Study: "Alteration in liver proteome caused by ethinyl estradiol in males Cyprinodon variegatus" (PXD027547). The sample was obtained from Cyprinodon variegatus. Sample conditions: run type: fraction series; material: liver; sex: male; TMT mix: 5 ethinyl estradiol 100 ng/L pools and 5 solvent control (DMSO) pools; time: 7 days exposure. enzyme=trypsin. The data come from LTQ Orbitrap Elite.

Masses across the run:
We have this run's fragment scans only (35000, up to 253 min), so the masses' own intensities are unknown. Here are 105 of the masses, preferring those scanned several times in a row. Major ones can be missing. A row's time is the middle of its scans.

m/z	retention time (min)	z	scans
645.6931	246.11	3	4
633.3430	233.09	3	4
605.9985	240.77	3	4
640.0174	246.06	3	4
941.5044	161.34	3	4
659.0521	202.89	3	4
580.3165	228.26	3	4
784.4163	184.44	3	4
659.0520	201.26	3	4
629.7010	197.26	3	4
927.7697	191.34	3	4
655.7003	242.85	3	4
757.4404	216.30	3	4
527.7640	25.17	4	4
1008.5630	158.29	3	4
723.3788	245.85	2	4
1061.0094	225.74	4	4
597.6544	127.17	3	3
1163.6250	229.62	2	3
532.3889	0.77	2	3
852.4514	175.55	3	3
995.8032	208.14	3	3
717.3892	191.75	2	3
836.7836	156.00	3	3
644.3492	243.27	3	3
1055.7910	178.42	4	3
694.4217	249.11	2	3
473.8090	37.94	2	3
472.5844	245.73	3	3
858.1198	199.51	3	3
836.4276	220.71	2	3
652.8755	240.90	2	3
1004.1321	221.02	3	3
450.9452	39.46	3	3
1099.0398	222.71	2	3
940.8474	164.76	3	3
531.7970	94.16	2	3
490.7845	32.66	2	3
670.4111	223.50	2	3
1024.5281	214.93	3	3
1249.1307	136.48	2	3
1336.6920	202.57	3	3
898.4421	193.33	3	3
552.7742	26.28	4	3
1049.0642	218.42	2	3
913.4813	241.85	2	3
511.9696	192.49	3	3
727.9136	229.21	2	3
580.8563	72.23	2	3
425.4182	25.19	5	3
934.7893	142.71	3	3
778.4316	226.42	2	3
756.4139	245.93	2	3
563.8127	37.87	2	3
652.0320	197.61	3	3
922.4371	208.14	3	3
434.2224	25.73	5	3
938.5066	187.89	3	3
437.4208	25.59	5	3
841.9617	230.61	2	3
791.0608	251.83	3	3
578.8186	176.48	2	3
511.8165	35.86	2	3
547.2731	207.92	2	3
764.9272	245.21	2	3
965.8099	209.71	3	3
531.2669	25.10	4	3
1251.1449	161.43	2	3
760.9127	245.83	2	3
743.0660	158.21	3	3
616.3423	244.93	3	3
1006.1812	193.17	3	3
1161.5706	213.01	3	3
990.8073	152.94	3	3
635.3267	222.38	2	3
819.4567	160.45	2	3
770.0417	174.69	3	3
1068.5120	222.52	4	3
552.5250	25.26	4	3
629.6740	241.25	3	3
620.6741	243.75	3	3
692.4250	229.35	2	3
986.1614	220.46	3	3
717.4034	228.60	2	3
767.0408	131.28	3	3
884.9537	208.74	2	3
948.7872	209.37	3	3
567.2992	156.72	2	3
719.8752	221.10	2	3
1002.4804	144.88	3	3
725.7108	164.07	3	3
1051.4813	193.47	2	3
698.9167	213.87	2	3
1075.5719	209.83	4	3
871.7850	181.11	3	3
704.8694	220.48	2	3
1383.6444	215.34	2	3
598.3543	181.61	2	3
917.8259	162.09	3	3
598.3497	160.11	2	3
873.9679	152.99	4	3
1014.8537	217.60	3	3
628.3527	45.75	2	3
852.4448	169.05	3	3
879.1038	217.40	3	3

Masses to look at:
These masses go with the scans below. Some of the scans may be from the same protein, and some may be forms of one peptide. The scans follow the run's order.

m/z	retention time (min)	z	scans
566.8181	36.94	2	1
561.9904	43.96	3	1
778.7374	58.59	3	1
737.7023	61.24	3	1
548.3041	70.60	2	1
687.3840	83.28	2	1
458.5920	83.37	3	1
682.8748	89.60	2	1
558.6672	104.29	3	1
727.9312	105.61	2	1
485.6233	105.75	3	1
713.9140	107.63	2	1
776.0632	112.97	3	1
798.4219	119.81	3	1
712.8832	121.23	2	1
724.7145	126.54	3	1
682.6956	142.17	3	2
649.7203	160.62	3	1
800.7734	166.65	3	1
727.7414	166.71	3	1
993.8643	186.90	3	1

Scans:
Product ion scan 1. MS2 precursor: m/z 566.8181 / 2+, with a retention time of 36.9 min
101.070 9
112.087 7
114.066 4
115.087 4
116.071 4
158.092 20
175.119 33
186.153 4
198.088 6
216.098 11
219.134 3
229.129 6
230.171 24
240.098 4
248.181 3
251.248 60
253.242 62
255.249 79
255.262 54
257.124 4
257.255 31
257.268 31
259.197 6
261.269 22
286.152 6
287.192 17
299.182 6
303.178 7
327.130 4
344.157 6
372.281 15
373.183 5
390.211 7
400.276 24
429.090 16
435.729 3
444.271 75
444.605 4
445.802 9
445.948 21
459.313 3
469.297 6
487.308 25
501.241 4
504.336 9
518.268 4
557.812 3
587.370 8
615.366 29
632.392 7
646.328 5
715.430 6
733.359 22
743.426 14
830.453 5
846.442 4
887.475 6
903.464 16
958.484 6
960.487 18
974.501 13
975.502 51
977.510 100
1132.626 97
Annotated peaks:
1132.626,parent
175.119,y(1)
615.366,b(4)
487.308,b(3)
400.276,b(2)
230.171,whole tag
733.359,y(7)
158.092,y(1)-NH3
287.192,b(1)
372.281,a(2)
743.426,b(5)
216.098,int SGA
101.070,imm Q
587.370,a(4)
390.211,y(4)
112.087,imm R-NH3
303.178,y(3)
229.129,y(2)-NH3
286.152,y(3)-NH3
259.197,a(1)
469.297,b(3)-H2O
198.088,int SGA-H2O
344.157,int SQQ
715.430,a(5)
887.475,b(7)
646.328,y(6)
830.453,b(6)
373.183,y(4)-NH3
518.268,y(5)
846.442,y(8)
501.241,y(5)-NH3
557.812,parent-H2O²⁺
459.313,a(3)
Likeliest peptide: (tmt)-GISQQSGAR (99%)
From: Far upstream element (FUSE) binding protein 1 (A0A3Q2FW85)

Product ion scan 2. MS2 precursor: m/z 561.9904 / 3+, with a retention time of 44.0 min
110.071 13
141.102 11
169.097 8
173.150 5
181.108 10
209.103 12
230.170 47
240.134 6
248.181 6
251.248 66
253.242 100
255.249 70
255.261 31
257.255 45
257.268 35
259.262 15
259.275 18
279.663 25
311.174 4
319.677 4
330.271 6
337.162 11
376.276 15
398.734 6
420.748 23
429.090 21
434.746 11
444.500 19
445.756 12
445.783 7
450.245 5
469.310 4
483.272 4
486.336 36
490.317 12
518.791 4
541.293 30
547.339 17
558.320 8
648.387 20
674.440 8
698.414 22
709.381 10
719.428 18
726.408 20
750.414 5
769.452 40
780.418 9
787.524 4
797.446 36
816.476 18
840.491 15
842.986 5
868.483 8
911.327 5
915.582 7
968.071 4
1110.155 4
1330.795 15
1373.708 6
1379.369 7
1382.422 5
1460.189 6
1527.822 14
Annotated peaks:
230.170,whole tag
769.452,a(6)
797.446,b(6)
541.293,b(3)-NH3
279.663,b(3)²⁺
698.414,a(5)
726.408,b(5)
648.387,y(4)
816.476,y(6)
719.428,y(5)
547.339,y(3)
840.491,a(7)
376.276,y(1)
490.317,y(2)
434.746,b(7)²⁺
709.381,b(5)-NH3
780.418,b(6)-NH3
558.320,b(3)
868.483,b(7)
240.134,int PAA
311.174,int PAAA
483.272,b(8)²⁺
319.677,b(4)-NH3²⁺
518.791,b(9)²⁺
Likeliest peptide: (tmt)-GRDPAAAPATGNK(tmt) (99%)
From: 2-oxoglutarate dehydrogenase complex component E1 (A0A3Q2CMN0)

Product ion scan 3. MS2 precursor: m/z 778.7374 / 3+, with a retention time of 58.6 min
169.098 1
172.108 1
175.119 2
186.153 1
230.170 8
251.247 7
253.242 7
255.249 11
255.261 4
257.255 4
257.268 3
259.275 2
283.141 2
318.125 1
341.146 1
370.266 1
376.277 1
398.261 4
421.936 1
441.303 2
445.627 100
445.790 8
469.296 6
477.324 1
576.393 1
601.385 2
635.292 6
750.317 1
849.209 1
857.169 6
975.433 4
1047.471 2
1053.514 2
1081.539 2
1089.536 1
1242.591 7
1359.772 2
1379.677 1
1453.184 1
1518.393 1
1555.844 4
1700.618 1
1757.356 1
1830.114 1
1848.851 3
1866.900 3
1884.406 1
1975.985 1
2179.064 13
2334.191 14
Annotated peaks:
2334.191,parent
230.170,whole tag
1242.591,y(12)
635.292,y(6)
469.296,b(3)
975.433,y(9)
398.261,b(2)
1359.772,b(12)
175.119,y(1)
441.303,a(3)
750.317,y(7)
370.266,a(2)
318.125,y(2)-NH3
Likeliest peptide: (tmt)-PAAPGQQGRPVAPQDAAASC(cam)R (90%)
From: Protein transport protein SEC23 (A0A3Q2GNZ3)

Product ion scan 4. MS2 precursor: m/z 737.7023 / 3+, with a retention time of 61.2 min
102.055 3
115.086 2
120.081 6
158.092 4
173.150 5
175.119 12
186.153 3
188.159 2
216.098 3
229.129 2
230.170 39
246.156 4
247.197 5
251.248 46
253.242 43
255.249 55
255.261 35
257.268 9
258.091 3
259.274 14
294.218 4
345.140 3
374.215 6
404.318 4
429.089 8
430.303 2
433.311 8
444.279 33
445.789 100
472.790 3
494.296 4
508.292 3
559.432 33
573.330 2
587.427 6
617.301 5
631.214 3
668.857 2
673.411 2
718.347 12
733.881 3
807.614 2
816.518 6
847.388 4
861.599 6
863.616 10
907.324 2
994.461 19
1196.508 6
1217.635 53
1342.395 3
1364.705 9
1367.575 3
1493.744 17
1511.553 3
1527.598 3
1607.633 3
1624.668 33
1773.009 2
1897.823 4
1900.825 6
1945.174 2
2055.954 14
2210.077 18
Annotated peaks:
1217.635,b(7)
230.170,whole tag
1624.668,y(14)
559.432,a(1)
994.461,y(8)
1493.744,b(9)
718.347,y(6)
175.119,y(1)
1364.705,b(8)
1196.508,y(10)
816.518,a(3)
587.427,b(1)
120.081,imm F
374.215,y(3)
617.301,y(5)
847.388,y(7)
246.156,y(2)
158.092,y(1)-NH3
294.218,b(1)²⁺
1367.575,y(12)
102.055,imm E
1607.633,y(14)-NH3
631.214,int PC(cam)GNSD
345.140,int ETN
508.292,b(5)²⁺
229.129,y(2)-NH3
Likeliest peptide: (tmt)-K(tmt)PC(cam)GNSDFETNEQAR (99%)
From: Complement component C9 (A0A3Q2C6D0)

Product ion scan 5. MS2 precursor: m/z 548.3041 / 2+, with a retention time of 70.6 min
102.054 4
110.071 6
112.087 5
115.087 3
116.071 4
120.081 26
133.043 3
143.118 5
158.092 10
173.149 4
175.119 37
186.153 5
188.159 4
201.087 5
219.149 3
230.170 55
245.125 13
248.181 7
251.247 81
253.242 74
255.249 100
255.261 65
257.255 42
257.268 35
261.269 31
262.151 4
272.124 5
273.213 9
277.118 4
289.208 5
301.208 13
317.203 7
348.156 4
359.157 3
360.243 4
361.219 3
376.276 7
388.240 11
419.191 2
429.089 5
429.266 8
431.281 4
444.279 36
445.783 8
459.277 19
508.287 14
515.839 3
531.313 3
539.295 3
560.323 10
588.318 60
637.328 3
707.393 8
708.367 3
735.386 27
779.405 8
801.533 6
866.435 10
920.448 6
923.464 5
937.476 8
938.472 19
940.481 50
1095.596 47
Annotated peaks:
588.318,b(4)
230.170,whole tag
1095.596,parent
175.119,y(1)
735.386,b(5)
120.081,imm F
459.277,b(3)
508.287,y(4)
245.125,y(2)-NH3
388.240,b(2)
158.092,y(1)-NH3
560.323,a(4)
707.393,a(5)
779.405,y(7)
317.203,b(1)
272.124,int AAE
112.087,imm R-NH3
289.208,a(1)
262.151,y(2)
348.156,int AEF
431.281,a(3)
102.054,imm E
360.243,a(2)
637.328,y(5)
539.295,parent-H2O²⁺
361.219,y(3)
708.367,y(6)
419.191,int AAEF
Likeliest peptide: (tmt)-SAAEFVSR (99%)
From: Retinol dehydrogenase 1 (A0A3Q2G9C4)

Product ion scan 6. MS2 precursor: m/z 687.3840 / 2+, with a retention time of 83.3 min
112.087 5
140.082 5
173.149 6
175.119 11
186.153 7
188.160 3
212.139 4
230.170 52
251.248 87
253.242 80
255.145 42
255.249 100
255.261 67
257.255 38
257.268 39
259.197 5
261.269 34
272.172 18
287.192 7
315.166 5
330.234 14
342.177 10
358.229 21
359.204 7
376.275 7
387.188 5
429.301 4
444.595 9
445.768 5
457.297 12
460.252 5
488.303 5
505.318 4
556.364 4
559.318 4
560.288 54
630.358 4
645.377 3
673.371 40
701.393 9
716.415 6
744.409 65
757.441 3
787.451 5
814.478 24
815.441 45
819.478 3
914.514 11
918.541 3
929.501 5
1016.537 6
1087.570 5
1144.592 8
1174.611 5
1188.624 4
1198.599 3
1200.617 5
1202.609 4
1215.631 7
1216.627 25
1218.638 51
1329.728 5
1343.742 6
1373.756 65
Annotated peaks:
1373.756,parent
744.409,b(6)
560.288,b(4)
230.170,whole tag
815.441,b(7)
255.145,y(2)-NH3
673.371,b(5)
814.478,y(8)
358.229,b(2)
272.172,y(2)
330.234,a(2)
914.514,b(8)
175.119,y(1)
342.177,y(3)-NH3
701.393,y(7)
287.192,b(1)
359.204,y(3)
716.415,a(6)
1016.537,y(10)
460.252,y(4)
387.188,int ASDL
259.197,a(1)
787.451,a(7)
929.501,y(9)
1087.570,y(11)
112.087,imm R-NH3
630.358,y(6)
559.318,y(5)
645.377,a(5)
Likeliest peptide: (tmt)-GASDLAAVTSPR (99%)
From: Retinol dehydrogenase 1 (A0A3Q2G9C4)

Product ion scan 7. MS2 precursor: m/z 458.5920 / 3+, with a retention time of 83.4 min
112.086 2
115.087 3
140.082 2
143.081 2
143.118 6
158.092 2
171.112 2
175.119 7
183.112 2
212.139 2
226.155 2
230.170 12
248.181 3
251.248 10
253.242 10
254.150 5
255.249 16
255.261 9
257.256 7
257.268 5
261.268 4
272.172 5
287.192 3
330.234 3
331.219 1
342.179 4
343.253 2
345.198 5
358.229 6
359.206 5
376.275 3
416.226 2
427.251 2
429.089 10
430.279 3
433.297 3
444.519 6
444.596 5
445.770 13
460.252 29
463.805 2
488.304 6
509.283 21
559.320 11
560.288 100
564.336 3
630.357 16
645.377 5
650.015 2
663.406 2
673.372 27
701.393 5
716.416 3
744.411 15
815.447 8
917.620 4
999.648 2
The same neutral mass as scan 6, in a different charge state and at about the same time. Shared peaks include that scan's b(7), y(1), y(2), y(3), y(4), y(5), y(6) and y(7).
Annotated peaks:
560.288,b(4)
460.252,y(4)
673.372,b(5)
630.357,y(6)
744.411,b(6)
230.170,whole tag
559.320,y(5)
815.447,b(7)
175.119,y(1)
143.118,int AV-CO
358.229,b(2)
645.377,a(5)
272.172,y(2)
359.206,y(3)
701.393,y(7)
342.179,y(3)-NH3
115.087,int AA-CO
287.192,b(1)
716.416,a(6)
330.234,a(2)
171.112,int AV
158.092,y(1)-NH3
427.251,b(3)-H2O
112.086,imm R-NH3
143.081,int AA
Likeliest peptide: (tmt)-GASDLAAVTSPR (99%)
From: Retinol dehydrogenase 1 (A0A3Q2G9C4)

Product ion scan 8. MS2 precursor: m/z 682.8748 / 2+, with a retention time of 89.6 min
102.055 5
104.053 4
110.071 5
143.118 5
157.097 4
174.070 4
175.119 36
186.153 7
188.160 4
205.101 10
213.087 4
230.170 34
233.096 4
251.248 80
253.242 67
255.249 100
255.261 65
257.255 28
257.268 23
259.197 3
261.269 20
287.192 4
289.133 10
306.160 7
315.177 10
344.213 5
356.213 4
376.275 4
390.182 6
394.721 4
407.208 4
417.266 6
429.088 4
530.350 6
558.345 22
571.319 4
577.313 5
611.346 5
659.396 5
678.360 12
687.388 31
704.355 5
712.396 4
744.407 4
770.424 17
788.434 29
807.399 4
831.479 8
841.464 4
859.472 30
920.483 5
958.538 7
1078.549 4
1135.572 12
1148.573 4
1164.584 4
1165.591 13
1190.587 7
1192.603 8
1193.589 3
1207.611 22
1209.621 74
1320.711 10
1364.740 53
Annotated peaks:
1364.740,parent
175.119,y(1)
230.170,whole tag
687.388,b(5)
859.472,b(7)
788.434,b(6)
558.345,b(4)
770.424,b(6)-H2O
678.360,y(6)
289.133,y(2)-NH3
831.479,a(7)
306.160,y(2)
958.538,b(8)
417.266,a(3)
390.182,y(3)-NH3
530.350,a(4)
920.483,y(8)
659.396,a(5)
344.213,b(2)
577.313,y(5)
102.055,imm E
841.464,b(7)-H2O
407.208,y(3)
807.399,y(7)
287.192,b(1)
104.053,imm M
1078.549,y(10)
259.197,a(1)
Likeliest peptide: (tmt)-GGTLETAVTMR (99%)
From: Complement component C9 (A0A3Q2C6D0)

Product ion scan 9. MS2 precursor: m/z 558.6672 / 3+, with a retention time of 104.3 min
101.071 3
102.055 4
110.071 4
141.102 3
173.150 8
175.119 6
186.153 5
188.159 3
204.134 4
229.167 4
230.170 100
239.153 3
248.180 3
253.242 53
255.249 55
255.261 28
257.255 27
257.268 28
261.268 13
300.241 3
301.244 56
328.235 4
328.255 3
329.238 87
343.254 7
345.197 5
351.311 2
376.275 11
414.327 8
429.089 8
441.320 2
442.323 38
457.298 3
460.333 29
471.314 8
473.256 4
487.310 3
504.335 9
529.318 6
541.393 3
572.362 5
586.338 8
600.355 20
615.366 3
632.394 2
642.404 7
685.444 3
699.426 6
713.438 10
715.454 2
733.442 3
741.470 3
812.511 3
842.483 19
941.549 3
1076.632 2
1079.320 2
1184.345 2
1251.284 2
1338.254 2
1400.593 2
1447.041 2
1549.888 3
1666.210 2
Annotated peaks:
230.170,whole tag
600.355,b(3)
842.483,b(5)
376.275,y(1)
713.438,b(4)
504.335,y(2)
471.314,b(2)
343.254,b(1)
572.362,a(3)
102.055,imm E
615.366,y(3)-NH3
685.444,a(4)
941.549,b(6)
101.071,imm Q
733.442,y(4)
487.310,y(2)-NH3
632.394,y(3)
Likeliest peptide: (tmt)-IQELEVTQQK(tmt) (90%)
From: Switch-associated protein 70 (A0A3Q2C9J9)

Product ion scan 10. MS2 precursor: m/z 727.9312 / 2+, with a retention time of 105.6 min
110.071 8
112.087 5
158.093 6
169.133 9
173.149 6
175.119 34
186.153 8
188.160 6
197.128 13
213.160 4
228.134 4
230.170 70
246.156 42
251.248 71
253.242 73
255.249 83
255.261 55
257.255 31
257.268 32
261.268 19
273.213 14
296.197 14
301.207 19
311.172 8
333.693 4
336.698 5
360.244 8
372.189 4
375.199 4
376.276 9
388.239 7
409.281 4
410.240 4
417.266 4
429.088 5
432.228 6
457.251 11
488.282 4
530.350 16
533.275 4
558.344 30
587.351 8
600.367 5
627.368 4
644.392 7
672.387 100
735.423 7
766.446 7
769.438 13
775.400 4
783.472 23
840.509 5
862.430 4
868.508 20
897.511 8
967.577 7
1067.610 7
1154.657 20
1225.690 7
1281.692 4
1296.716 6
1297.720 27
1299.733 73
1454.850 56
Annotated peaks:
672.387,b(5)
230.170,whole tag
1454.850,parent
246.156,y(2)
175.119,y(1)
558.344,b(4)
783.472,y(7)
1154.657,y(11)
868.508,b(7)
301.207,b(1)
530.350,a(4)
296.197,int PVV
273.213,a(1)
769.438,b(6)
311.172,int NPV
587.351,y(5)
897.511,y(8)
360.244,a(2)
388.239,b(2)
1067.610,y(10)
967.577,b(8)
644.392,a(5)
766.446,y(7)-NH3
158.093,y(1)-NH3
840.509,a(7)
112.087,imm R-NH3
488.282,y(4)
410.240,int NPVV
375.199,y(3)
372.189,int SGLN
417.266,a(3)
409.281,int PVVL
Likeliest peptide: (tmt)-ASGLNPVVLEAR (99%)
From: monoamine oxidase (A0A3Q2CV34)

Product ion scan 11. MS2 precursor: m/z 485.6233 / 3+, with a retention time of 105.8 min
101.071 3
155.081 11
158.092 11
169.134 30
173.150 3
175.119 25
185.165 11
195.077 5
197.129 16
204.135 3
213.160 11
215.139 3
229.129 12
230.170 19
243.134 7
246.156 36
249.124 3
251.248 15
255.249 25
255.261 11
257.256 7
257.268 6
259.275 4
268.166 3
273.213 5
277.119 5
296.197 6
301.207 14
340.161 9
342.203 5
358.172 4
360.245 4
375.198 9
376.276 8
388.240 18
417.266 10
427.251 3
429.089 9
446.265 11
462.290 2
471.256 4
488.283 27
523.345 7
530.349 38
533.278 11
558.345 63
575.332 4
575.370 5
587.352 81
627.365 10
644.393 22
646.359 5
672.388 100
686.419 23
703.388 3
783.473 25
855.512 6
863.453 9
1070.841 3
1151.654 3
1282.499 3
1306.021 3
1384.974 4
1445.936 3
The same neutral mass as scan 10, in a different charge state and at about the same time. Shared peaks include that scan's b(4), b(5), y(1), y(2), y(3), y(4), y(5) and y(7).
Annotated peaks:
672.388,b(5)
587.352,y(5)
558.345,b(4)
530.349,a(4)
246.156,y(2)
169.134,int PV-CO
488.283,y(4)
783.473,y(7)
175.119,y(1)
686.419,y(6)
644.393,a(5)
230.170,whole tag
388.240,b(2)
197.129,int PV
301.207,b(1)
229.129,y(2)-NH3
185.165,int VL-CO
213.160,int VL
158.092,y(1)-NH3
417.266,a(3)
375.198,y(3)
243.134,int LE
296.197,int PVV
273.213,a(1)
342.203,int VLE
471.256,y(4)-NH3
358.172,y(3)-NH3
360.245,a(2)
215.139,int LE-CO
427.251,b(3)-H2O
Likeliest peptide: (tmt)-ASGLNPVVLEAR (99%)
From: monoamine oxidase (A0A3Q2CV34)

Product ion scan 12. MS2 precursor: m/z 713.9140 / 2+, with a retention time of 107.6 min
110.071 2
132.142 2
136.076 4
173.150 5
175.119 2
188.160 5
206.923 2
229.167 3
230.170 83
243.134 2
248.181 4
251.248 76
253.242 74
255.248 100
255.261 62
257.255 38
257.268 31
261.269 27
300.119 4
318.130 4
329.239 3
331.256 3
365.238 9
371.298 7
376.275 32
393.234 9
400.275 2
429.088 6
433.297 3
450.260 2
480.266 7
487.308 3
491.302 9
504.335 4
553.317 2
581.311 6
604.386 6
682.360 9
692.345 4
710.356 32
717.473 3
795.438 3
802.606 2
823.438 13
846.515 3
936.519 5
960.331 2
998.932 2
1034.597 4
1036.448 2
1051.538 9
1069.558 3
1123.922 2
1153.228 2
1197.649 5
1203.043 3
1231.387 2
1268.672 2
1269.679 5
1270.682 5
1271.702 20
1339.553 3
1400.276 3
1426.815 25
Annotated peaks:
230.170,whole tag
710.356,b(4)
376.275,y(1)
1426.815,parent
823.438,b(5)
365.238,a(1)
393.234,b(1)
682.360,a(4)
1051.538,b(7)
491.302,y(2)
480.266,b(2)
604.386,y(3)
581.311,b(3)
936.519,b(6)
136.076,imm Y
1034.597,y(7)
692.345,b(4)-H2O
717.473,y(4)
846.515,y(5)
553.317,a(3)
Likeliest peptide: (tmt)-YSTELLDK(tmt) (99%)
From: CDKN2A interacting protein N-terminal like (A0A3Q2EJD2)

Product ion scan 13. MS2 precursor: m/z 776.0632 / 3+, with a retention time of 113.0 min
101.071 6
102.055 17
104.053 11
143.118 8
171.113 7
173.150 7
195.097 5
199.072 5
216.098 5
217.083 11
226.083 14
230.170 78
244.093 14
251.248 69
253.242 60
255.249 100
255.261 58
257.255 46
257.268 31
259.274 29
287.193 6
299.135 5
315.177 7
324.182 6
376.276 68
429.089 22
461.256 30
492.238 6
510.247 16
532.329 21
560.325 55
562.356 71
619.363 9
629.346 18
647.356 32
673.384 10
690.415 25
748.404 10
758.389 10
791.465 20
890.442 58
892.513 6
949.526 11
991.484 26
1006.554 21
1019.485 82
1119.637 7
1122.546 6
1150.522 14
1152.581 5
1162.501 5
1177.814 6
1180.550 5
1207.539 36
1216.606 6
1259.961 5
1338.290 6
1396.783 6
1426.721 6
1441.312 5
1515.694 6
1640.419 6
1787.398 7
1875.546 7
Annotated peaks:
1019.485,b(8)
230.170,whole tag
562.356,y(2)
376.276,y(1)
890.442,b(7)
560.325,b(4)
1207.539,b(10)
647.356,b(5)
461.256,b(3)
991.484,a(8)
690.415,y(3)
1006.554,y(7)
532.329,a(4)
791.465,y(4)
629.346,b(5)-H2O
102.055,imm E
244.093,int EN
226.083,int EN-H2O
1150.522,b(9)
949.526,y(6)
217.083,int SE
104.053,imm M
673.384,y(3)-NH3
758.389,b(6)-H2O
619.363,a(5)
143.118,int GI-CO
1119.637,y(8)
171.113,int GI
287.193,b(1)
101.071,imm Q
892.513,y(5)
199.072,int SE-H2O
216.098,int GGT
Likeliest peptide: (tmt)-GSSVSENEMGIGGTTQWK(tmt) (99%)
From: Protein transport protein SEC23 (A0A3Q2GNZ3)

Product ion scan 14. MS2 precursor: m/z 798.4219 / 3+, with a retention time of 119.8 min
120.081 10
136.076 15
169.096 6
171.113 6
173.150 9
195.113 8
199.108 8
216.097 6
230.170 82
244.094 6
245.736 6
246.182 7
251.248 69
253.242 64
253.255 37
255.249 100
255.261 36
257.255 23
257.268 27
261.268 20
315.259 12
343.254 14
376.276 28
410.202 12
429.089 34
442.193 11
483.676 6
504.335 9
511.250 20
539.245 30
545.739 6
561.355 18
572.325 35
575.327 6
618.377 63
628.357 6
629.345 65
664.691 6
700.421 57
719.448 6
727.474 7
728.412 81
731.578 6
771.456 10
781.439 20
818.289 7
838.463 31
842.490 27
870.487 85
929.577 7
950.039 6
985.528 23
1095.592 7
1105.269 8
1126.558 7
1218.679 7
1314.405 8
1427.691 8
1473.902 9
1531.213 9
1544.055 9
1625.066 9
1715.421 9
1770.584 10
Annotated peaks:
870.487,b(8)
230.170,whole tag
728.412,b(6)
629.345,b(5)
618.377,y(4)
700.421,a(6)
572.325,b(4)
838.463,y(6)
539.245,int PPTNE
376.276,y(1)
842.490,a(8)
985.528,y(7)
781.439,y(5)
561.355,y(3)
136.076,imm Y
343.254,b(1)
410.202,int PPTN
315.259,a(1)
442.193,int PTNE
120.081,imm F
504.335,y(2)
Likeliest peptide: (tmt)-IGGDGVAAPPTNEFGYGGQK(tmt) (99%)
From: Far upstream element (FUSE) binding protein 1 (A0A3Q2FW85)

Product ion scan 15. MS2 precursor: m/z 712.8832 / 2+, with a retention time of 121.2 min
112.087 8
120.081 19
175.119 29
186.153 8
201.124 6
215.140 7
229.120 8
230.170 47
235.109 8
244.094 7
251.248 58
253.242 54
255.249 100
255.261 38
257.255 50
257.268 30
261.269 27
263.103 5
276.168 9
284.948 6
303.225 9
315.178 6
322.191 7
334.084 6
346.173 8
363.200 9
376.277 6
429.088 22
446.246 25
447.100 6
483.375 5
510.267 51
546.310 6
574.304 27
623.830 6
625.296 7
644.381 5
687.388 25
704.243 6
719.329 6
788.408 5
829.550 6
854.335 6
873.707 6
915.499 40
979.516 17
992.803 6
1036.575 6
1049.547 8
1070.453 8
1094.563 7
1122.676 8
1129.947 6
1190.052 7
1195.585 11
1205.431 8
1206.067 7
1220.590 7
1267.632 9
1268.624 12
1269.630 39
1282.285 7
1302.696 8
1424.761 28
Annotated peaks:
510.267,y(4)
230.170,whole tag
915.499,b(6)
175.119,y(1)
1424.761,parent
574.304,b(3)
687.388,b(4)
446.246,b(2)
120.081,imm F
979.516,y(8)
363.200,y(3)
303.225,a(1)
276.168,y(2)
346.173,y(3)-NH3
112.087,imm R-NH3
625.296,y(5)
546.310,a(3)
Likeliest peptide: (tmt)-TDQLLDFSTR (99%)
From: Uncharacterized protein (A0A3Q2E7B3)

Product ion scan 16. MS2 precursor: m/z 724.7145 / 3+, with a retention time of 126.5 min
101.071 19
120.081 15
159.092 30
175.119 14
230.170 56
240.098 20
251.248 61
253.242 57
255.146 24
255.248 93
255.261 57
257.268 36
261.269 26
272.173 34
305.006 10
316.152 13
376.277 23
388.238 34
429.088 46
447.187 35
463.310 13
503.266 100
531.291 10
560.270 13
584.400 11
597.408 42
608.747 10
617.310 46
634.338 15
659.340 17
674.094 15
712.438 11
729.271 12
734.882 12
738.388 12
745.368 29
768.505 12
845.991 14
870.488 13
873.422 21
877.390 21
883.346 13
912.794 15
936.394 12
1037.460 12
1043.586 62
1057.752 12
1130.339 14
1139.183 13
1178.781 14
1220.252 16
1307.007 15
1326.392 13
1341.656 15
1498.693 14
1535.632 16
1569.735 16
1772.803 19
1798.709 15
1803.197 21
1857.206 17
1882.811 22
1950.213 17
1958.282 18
Annotated peaks:
503.266,b(3)
1043.586,y(9)
230.170,whole tag
617.310,b(4)
597.408,y(5)
447.187,int PSFD
388.238,b(2)
272.173,y(2)
745.368,b(5)
255.146,y(2)-NH3
873.422,b(6)
101.071,imm Q
659.340,int PSFDIV
120.081,imm F
175.119,y(1)
560.270,int PSFDI
712.438,y(6)
Likeliest peptide: (tmt)-SADNQQQQPSFDIVIPR (99%)
From: G protein-coupled receptor, class C, group 5, member C (A0A3Q2D682)

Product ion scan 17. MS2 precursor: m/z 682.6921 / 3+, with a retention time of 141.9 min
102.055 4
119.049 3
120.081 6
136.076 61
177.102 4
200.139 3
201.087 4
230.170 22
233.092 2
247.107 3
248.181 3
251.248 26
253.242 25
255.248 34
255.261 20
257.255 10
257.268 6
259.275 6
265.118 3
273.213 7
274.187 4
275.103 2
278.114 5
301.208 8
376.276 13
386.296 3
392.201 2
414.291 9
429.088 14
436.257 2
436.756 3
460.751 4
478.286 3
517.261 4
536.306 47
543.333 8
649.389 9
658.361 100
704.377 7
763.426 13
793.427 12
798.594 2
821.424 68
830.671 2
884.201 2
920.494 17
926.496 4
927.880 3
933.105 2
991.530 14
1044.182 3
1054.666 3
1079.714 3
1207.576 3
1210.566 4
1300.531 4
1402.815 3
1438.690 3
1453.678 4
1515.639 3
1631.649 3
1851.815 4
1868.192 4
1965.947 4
Annotated peaks:
658.361,b(4)
821.424,b(5)
136.076,imm Y
536.306,y(2)
230.170,whole tag
920.494,b(6)
991.530,b(7)
376.276,y(1)
763.426,y(4)
793.427,a(5)
649.389,y(3)
414.291,b(2)
301.208,b(1)
543.333,b(3)
273.213,a(1)
278.114,int YN
926.496,y(5)
102.055,imm E
201.087,int AE
386.296,a(2)
Likeliest peptide: (tmt)-AIEDYVAEYNIC(cam)K(tmt) (99%)
From: Complement component C9 (A0A3Q2C6D0)

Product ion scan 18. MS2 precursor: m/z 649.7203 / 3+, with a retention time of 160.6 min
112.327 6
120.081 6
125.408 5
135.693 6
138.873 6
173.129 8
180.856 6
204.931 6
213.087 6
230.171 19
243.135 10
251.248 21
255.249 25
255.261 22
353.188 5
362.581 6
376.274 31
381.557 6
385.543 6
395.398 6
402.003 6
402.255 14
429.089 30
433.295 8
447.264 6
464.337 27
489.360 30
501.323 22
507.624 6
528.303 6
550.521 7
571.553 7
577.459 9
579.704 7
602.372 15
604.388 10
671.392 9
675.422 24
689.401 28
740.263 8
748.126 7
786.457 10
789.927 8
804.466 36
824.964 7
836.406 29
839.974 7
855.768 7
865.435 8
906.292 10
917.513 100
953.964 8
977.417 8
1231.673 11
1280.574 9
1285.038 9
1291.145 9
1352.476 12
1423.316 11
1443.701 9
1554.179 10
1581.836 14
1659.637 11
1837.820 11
Annotated peaks:
917.513,b(7)
804.466,y(5)
376.274,y(1)
489.360,y(2)
689.401,b(5)
675.422,y(4)
501.323,b(3)
230.171,whole tag
602.372,b(4)
402.255,b(2)
604.388,y(3)
786.457,y(5)-H2O
671.392,b(5)-H2O
Likeliest peptide: (tmt)-TAVTSLDLIEADLK(tmt) (99%)
From: Retinol dehydrogenase 1 (A0A3Q2G9C4)

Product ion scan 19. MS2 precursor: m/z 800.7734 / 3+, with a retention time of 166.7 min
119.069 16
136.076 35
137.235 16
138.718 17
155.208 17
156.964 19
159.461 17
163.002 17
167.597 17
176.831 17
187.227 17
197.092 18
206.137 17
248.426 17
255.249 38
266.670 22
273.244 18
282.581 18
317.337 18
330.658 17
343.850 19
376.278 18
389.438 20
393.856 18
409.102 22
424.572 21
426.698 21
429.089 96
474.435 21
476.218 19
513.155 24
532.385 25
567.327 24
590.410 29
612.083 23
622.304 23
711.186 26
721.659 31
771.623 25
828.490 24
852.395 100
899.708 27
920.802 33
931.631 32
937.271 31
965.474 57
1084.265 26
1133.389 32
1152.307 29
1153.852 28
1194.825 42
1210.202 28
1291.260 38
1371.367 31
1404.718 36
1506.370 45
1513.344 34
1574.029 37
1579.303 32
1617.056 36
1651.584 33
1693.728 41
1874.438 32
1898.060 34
Annotated peaks:
852.395,b(6)
965.474,b(7)
136.076,imm Y
590.410,y(3)
376.278,y(1)
Likeliest peptide: (tmt)-SGGEYELIYVLNQDTIK(tmt) (90%)
From: Complement component C9 (A0A3Q2C6D0)

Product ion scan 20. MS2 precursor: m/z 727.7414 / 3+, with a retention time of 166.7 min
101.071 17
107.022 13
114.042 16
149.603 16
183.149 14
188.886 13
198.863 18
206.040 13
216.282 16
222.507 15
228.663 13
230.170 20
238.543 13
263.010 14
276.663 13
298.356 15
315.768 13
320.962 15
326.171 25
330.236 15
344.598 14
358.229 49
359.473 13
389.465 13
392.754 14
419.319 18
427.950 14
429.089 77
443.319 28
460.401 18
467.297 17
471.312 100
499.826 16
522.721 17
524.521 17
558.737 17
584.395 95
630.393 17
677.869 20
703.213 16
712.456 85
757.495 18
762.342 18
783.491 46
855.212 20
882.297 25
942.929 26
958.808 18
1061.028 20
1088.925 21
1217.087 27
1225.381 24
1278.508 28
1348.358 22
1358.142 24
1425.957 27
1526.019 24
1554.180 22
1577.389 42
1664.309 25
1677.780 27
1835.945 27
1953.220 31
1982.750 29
Annotated peaks:
471.312,b(2)
584.395,b(3)
712.456,b(4)
358.229,b(1)
783.491,b(5)
443.319,a(2)
326.171,int PLD
230.170,whole tag
630.393,y(5)
101.071,imm Q
330.236,a(1)
Likeliest peptide: (tmt)-QLLQAPLDDAQEILQTR (90%)
From: Protein transport protein SEC23 (A0A3Q2GNZ3)

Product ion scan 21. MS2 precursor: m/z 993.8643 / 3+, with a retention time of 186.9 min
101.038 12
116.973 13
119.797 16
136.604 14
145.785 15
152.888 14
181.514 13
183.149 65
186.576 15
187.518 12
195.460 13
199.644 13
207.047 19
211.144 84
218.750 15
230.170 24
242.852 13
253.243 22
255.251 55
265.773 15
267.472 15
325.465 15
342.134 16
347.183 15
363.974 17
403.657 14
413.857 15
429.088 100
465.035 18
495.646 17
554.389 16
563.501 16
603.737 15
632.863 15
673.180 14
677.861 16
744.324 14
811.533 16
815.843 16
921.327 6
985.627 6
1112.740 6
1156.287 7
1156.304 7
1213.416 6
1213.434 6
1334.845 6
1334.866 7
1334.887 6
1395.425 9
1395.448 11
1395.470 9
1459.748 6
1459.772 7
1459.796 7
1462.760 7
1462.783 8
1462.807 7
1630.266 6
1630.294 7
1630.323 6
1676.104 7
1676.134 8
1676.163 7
Annotated peaks: none
Likeliest peptide: no reliable match

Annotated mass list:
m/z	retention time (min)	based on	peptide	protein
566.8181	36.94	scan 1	(tmt)-GISQQSGAR	Far upstream element (FUSE) binding protein 1 (A0A3Q2FW85)
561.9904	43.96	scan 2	(tmt)-GRDPAAAPATGNK(tmt)	2-oxoglutarate dehydrogenase complex component E1 (A0A3Q2CMN0)
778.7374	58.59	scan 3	(tmt)-PAAPGQQGRPVAPQDAAASC(cam)R	Protein transport protein SEC23 (A0A3Q2GNZ3)
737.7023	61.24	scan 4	(tmt)-K(tmt)PC(cam)GNSDFETNEQAR	Complement component C9 (A0A3Q2C6D0)
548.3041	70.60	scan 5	(tmt)-SAAEFVSR	Retinol dehydrogenase 1 (A0A3Q2G9C4)
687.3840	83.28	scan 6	(tmt)-GASDLAAVTSPR	Retinol dehydrogenase 1 (A0A3Q2G9C4)
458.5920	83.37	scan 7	(tmt)-GASDLAAVTSPR	Retinol dehydrogenase 1 (A0A3Q2G9C4)
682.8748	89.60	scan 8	(tmt)-GGTLETAVTMR	Complement component C9 (A0A3Q2C6D0)
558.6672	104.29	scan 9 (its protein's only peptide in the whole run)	(tmt)-IQELEVTQQK(tmt)	Switch-associated protein 70 (A0A3Q2C9J9) (rests on one peptide)
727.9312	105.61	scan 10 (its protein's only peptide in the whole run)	(tmt)-ASGLNPVVLEAR	monoamine oxidase (A0A3Q2CV34) (rests on one peptide)
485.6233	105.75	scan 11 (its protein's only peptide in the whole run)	(tmt)-ASGLNPVVLEAR	monoamine oxidase (A0A3Q2CV34) (rests on one peptide)
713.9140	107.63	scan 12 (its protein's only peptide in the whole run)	(tmt)-YSTELLDK(tmt)	CDKN2A interacting protein N-terminal like (A0A3Q2EJD2) (rests on one peptide)
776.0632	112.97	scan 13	(tmt)-GSSVSENEMGIGGTTQWK(tmt)	Protein transport protein SEC23 (A0A3Q2GNZ3)
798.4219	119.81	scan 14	(tmt)-IGGDGVAAPPTNEFGYGGQK(tmt)	Far upstream element (FUSE) binding protein 1 (A0A3Q2FW85)
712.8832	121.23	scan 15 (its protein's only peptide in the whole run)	(tmt)-TDQLLDFSTR	Uncharacterized protein (A0A3Q2E7B3) (rests on one peptide)
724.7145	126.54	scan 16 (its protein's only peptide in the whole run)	(tmt)-SADNQQQQPSFDIVIPR	G protein-coupled receptor, class C, group 5, member C (A0A3Q2D682) (rests on one peptide)
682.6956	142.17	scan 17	(tmt)-AIEDYVAEYNIC(cam)K(tmt)	Complement component C9 (A0A3Q2C6D0)
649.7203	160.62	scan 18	(tmt)-TAVTSLDLIEADLK(tmt)	Retinol dehydrogenase 1 (A0A3Q2G9C4)
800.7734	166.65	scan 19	(tmt)-SGGEYELIYVLNQDTIK(tmt)	Complement component C9 (A0A3Q2C6D0)
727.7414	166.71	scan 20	(tmt)-QLLQAPLDDAQEILQTR	Protein transport protein SEC23 (A0A3Q2GNZ3)
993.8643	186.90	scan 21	unknown	-

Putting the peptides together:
- Scans 1 and 14: 2 peptides of Far upstream element (FUSE) binding protein 1 (A0A3Q2FW85). These scans cover residues 36-55 and 386-394 of its 656 residues.
- Scans 3, 13 and 20: 3 peptides of Protein transport protein SEC23 (A0A3Q2GNZ3). These scans cover residues 209-229, 431-448 and 684-700 of its 766 residues.
- Scans 4, 8, 17 and 19: 4 peptides of Complement component C9 (A0A3Q2C6D0). These scans cover residues 137-151, 338-354, 418-428 and 484-496 of its 590 residues.
- Scans 5, 6, 7 and 18: 3 peptides of Retinol dehydrogenase 1 (A0A3Q2G9C4). These scans cover residues 74-85, 101-108 and 220-233 of its 329 residues.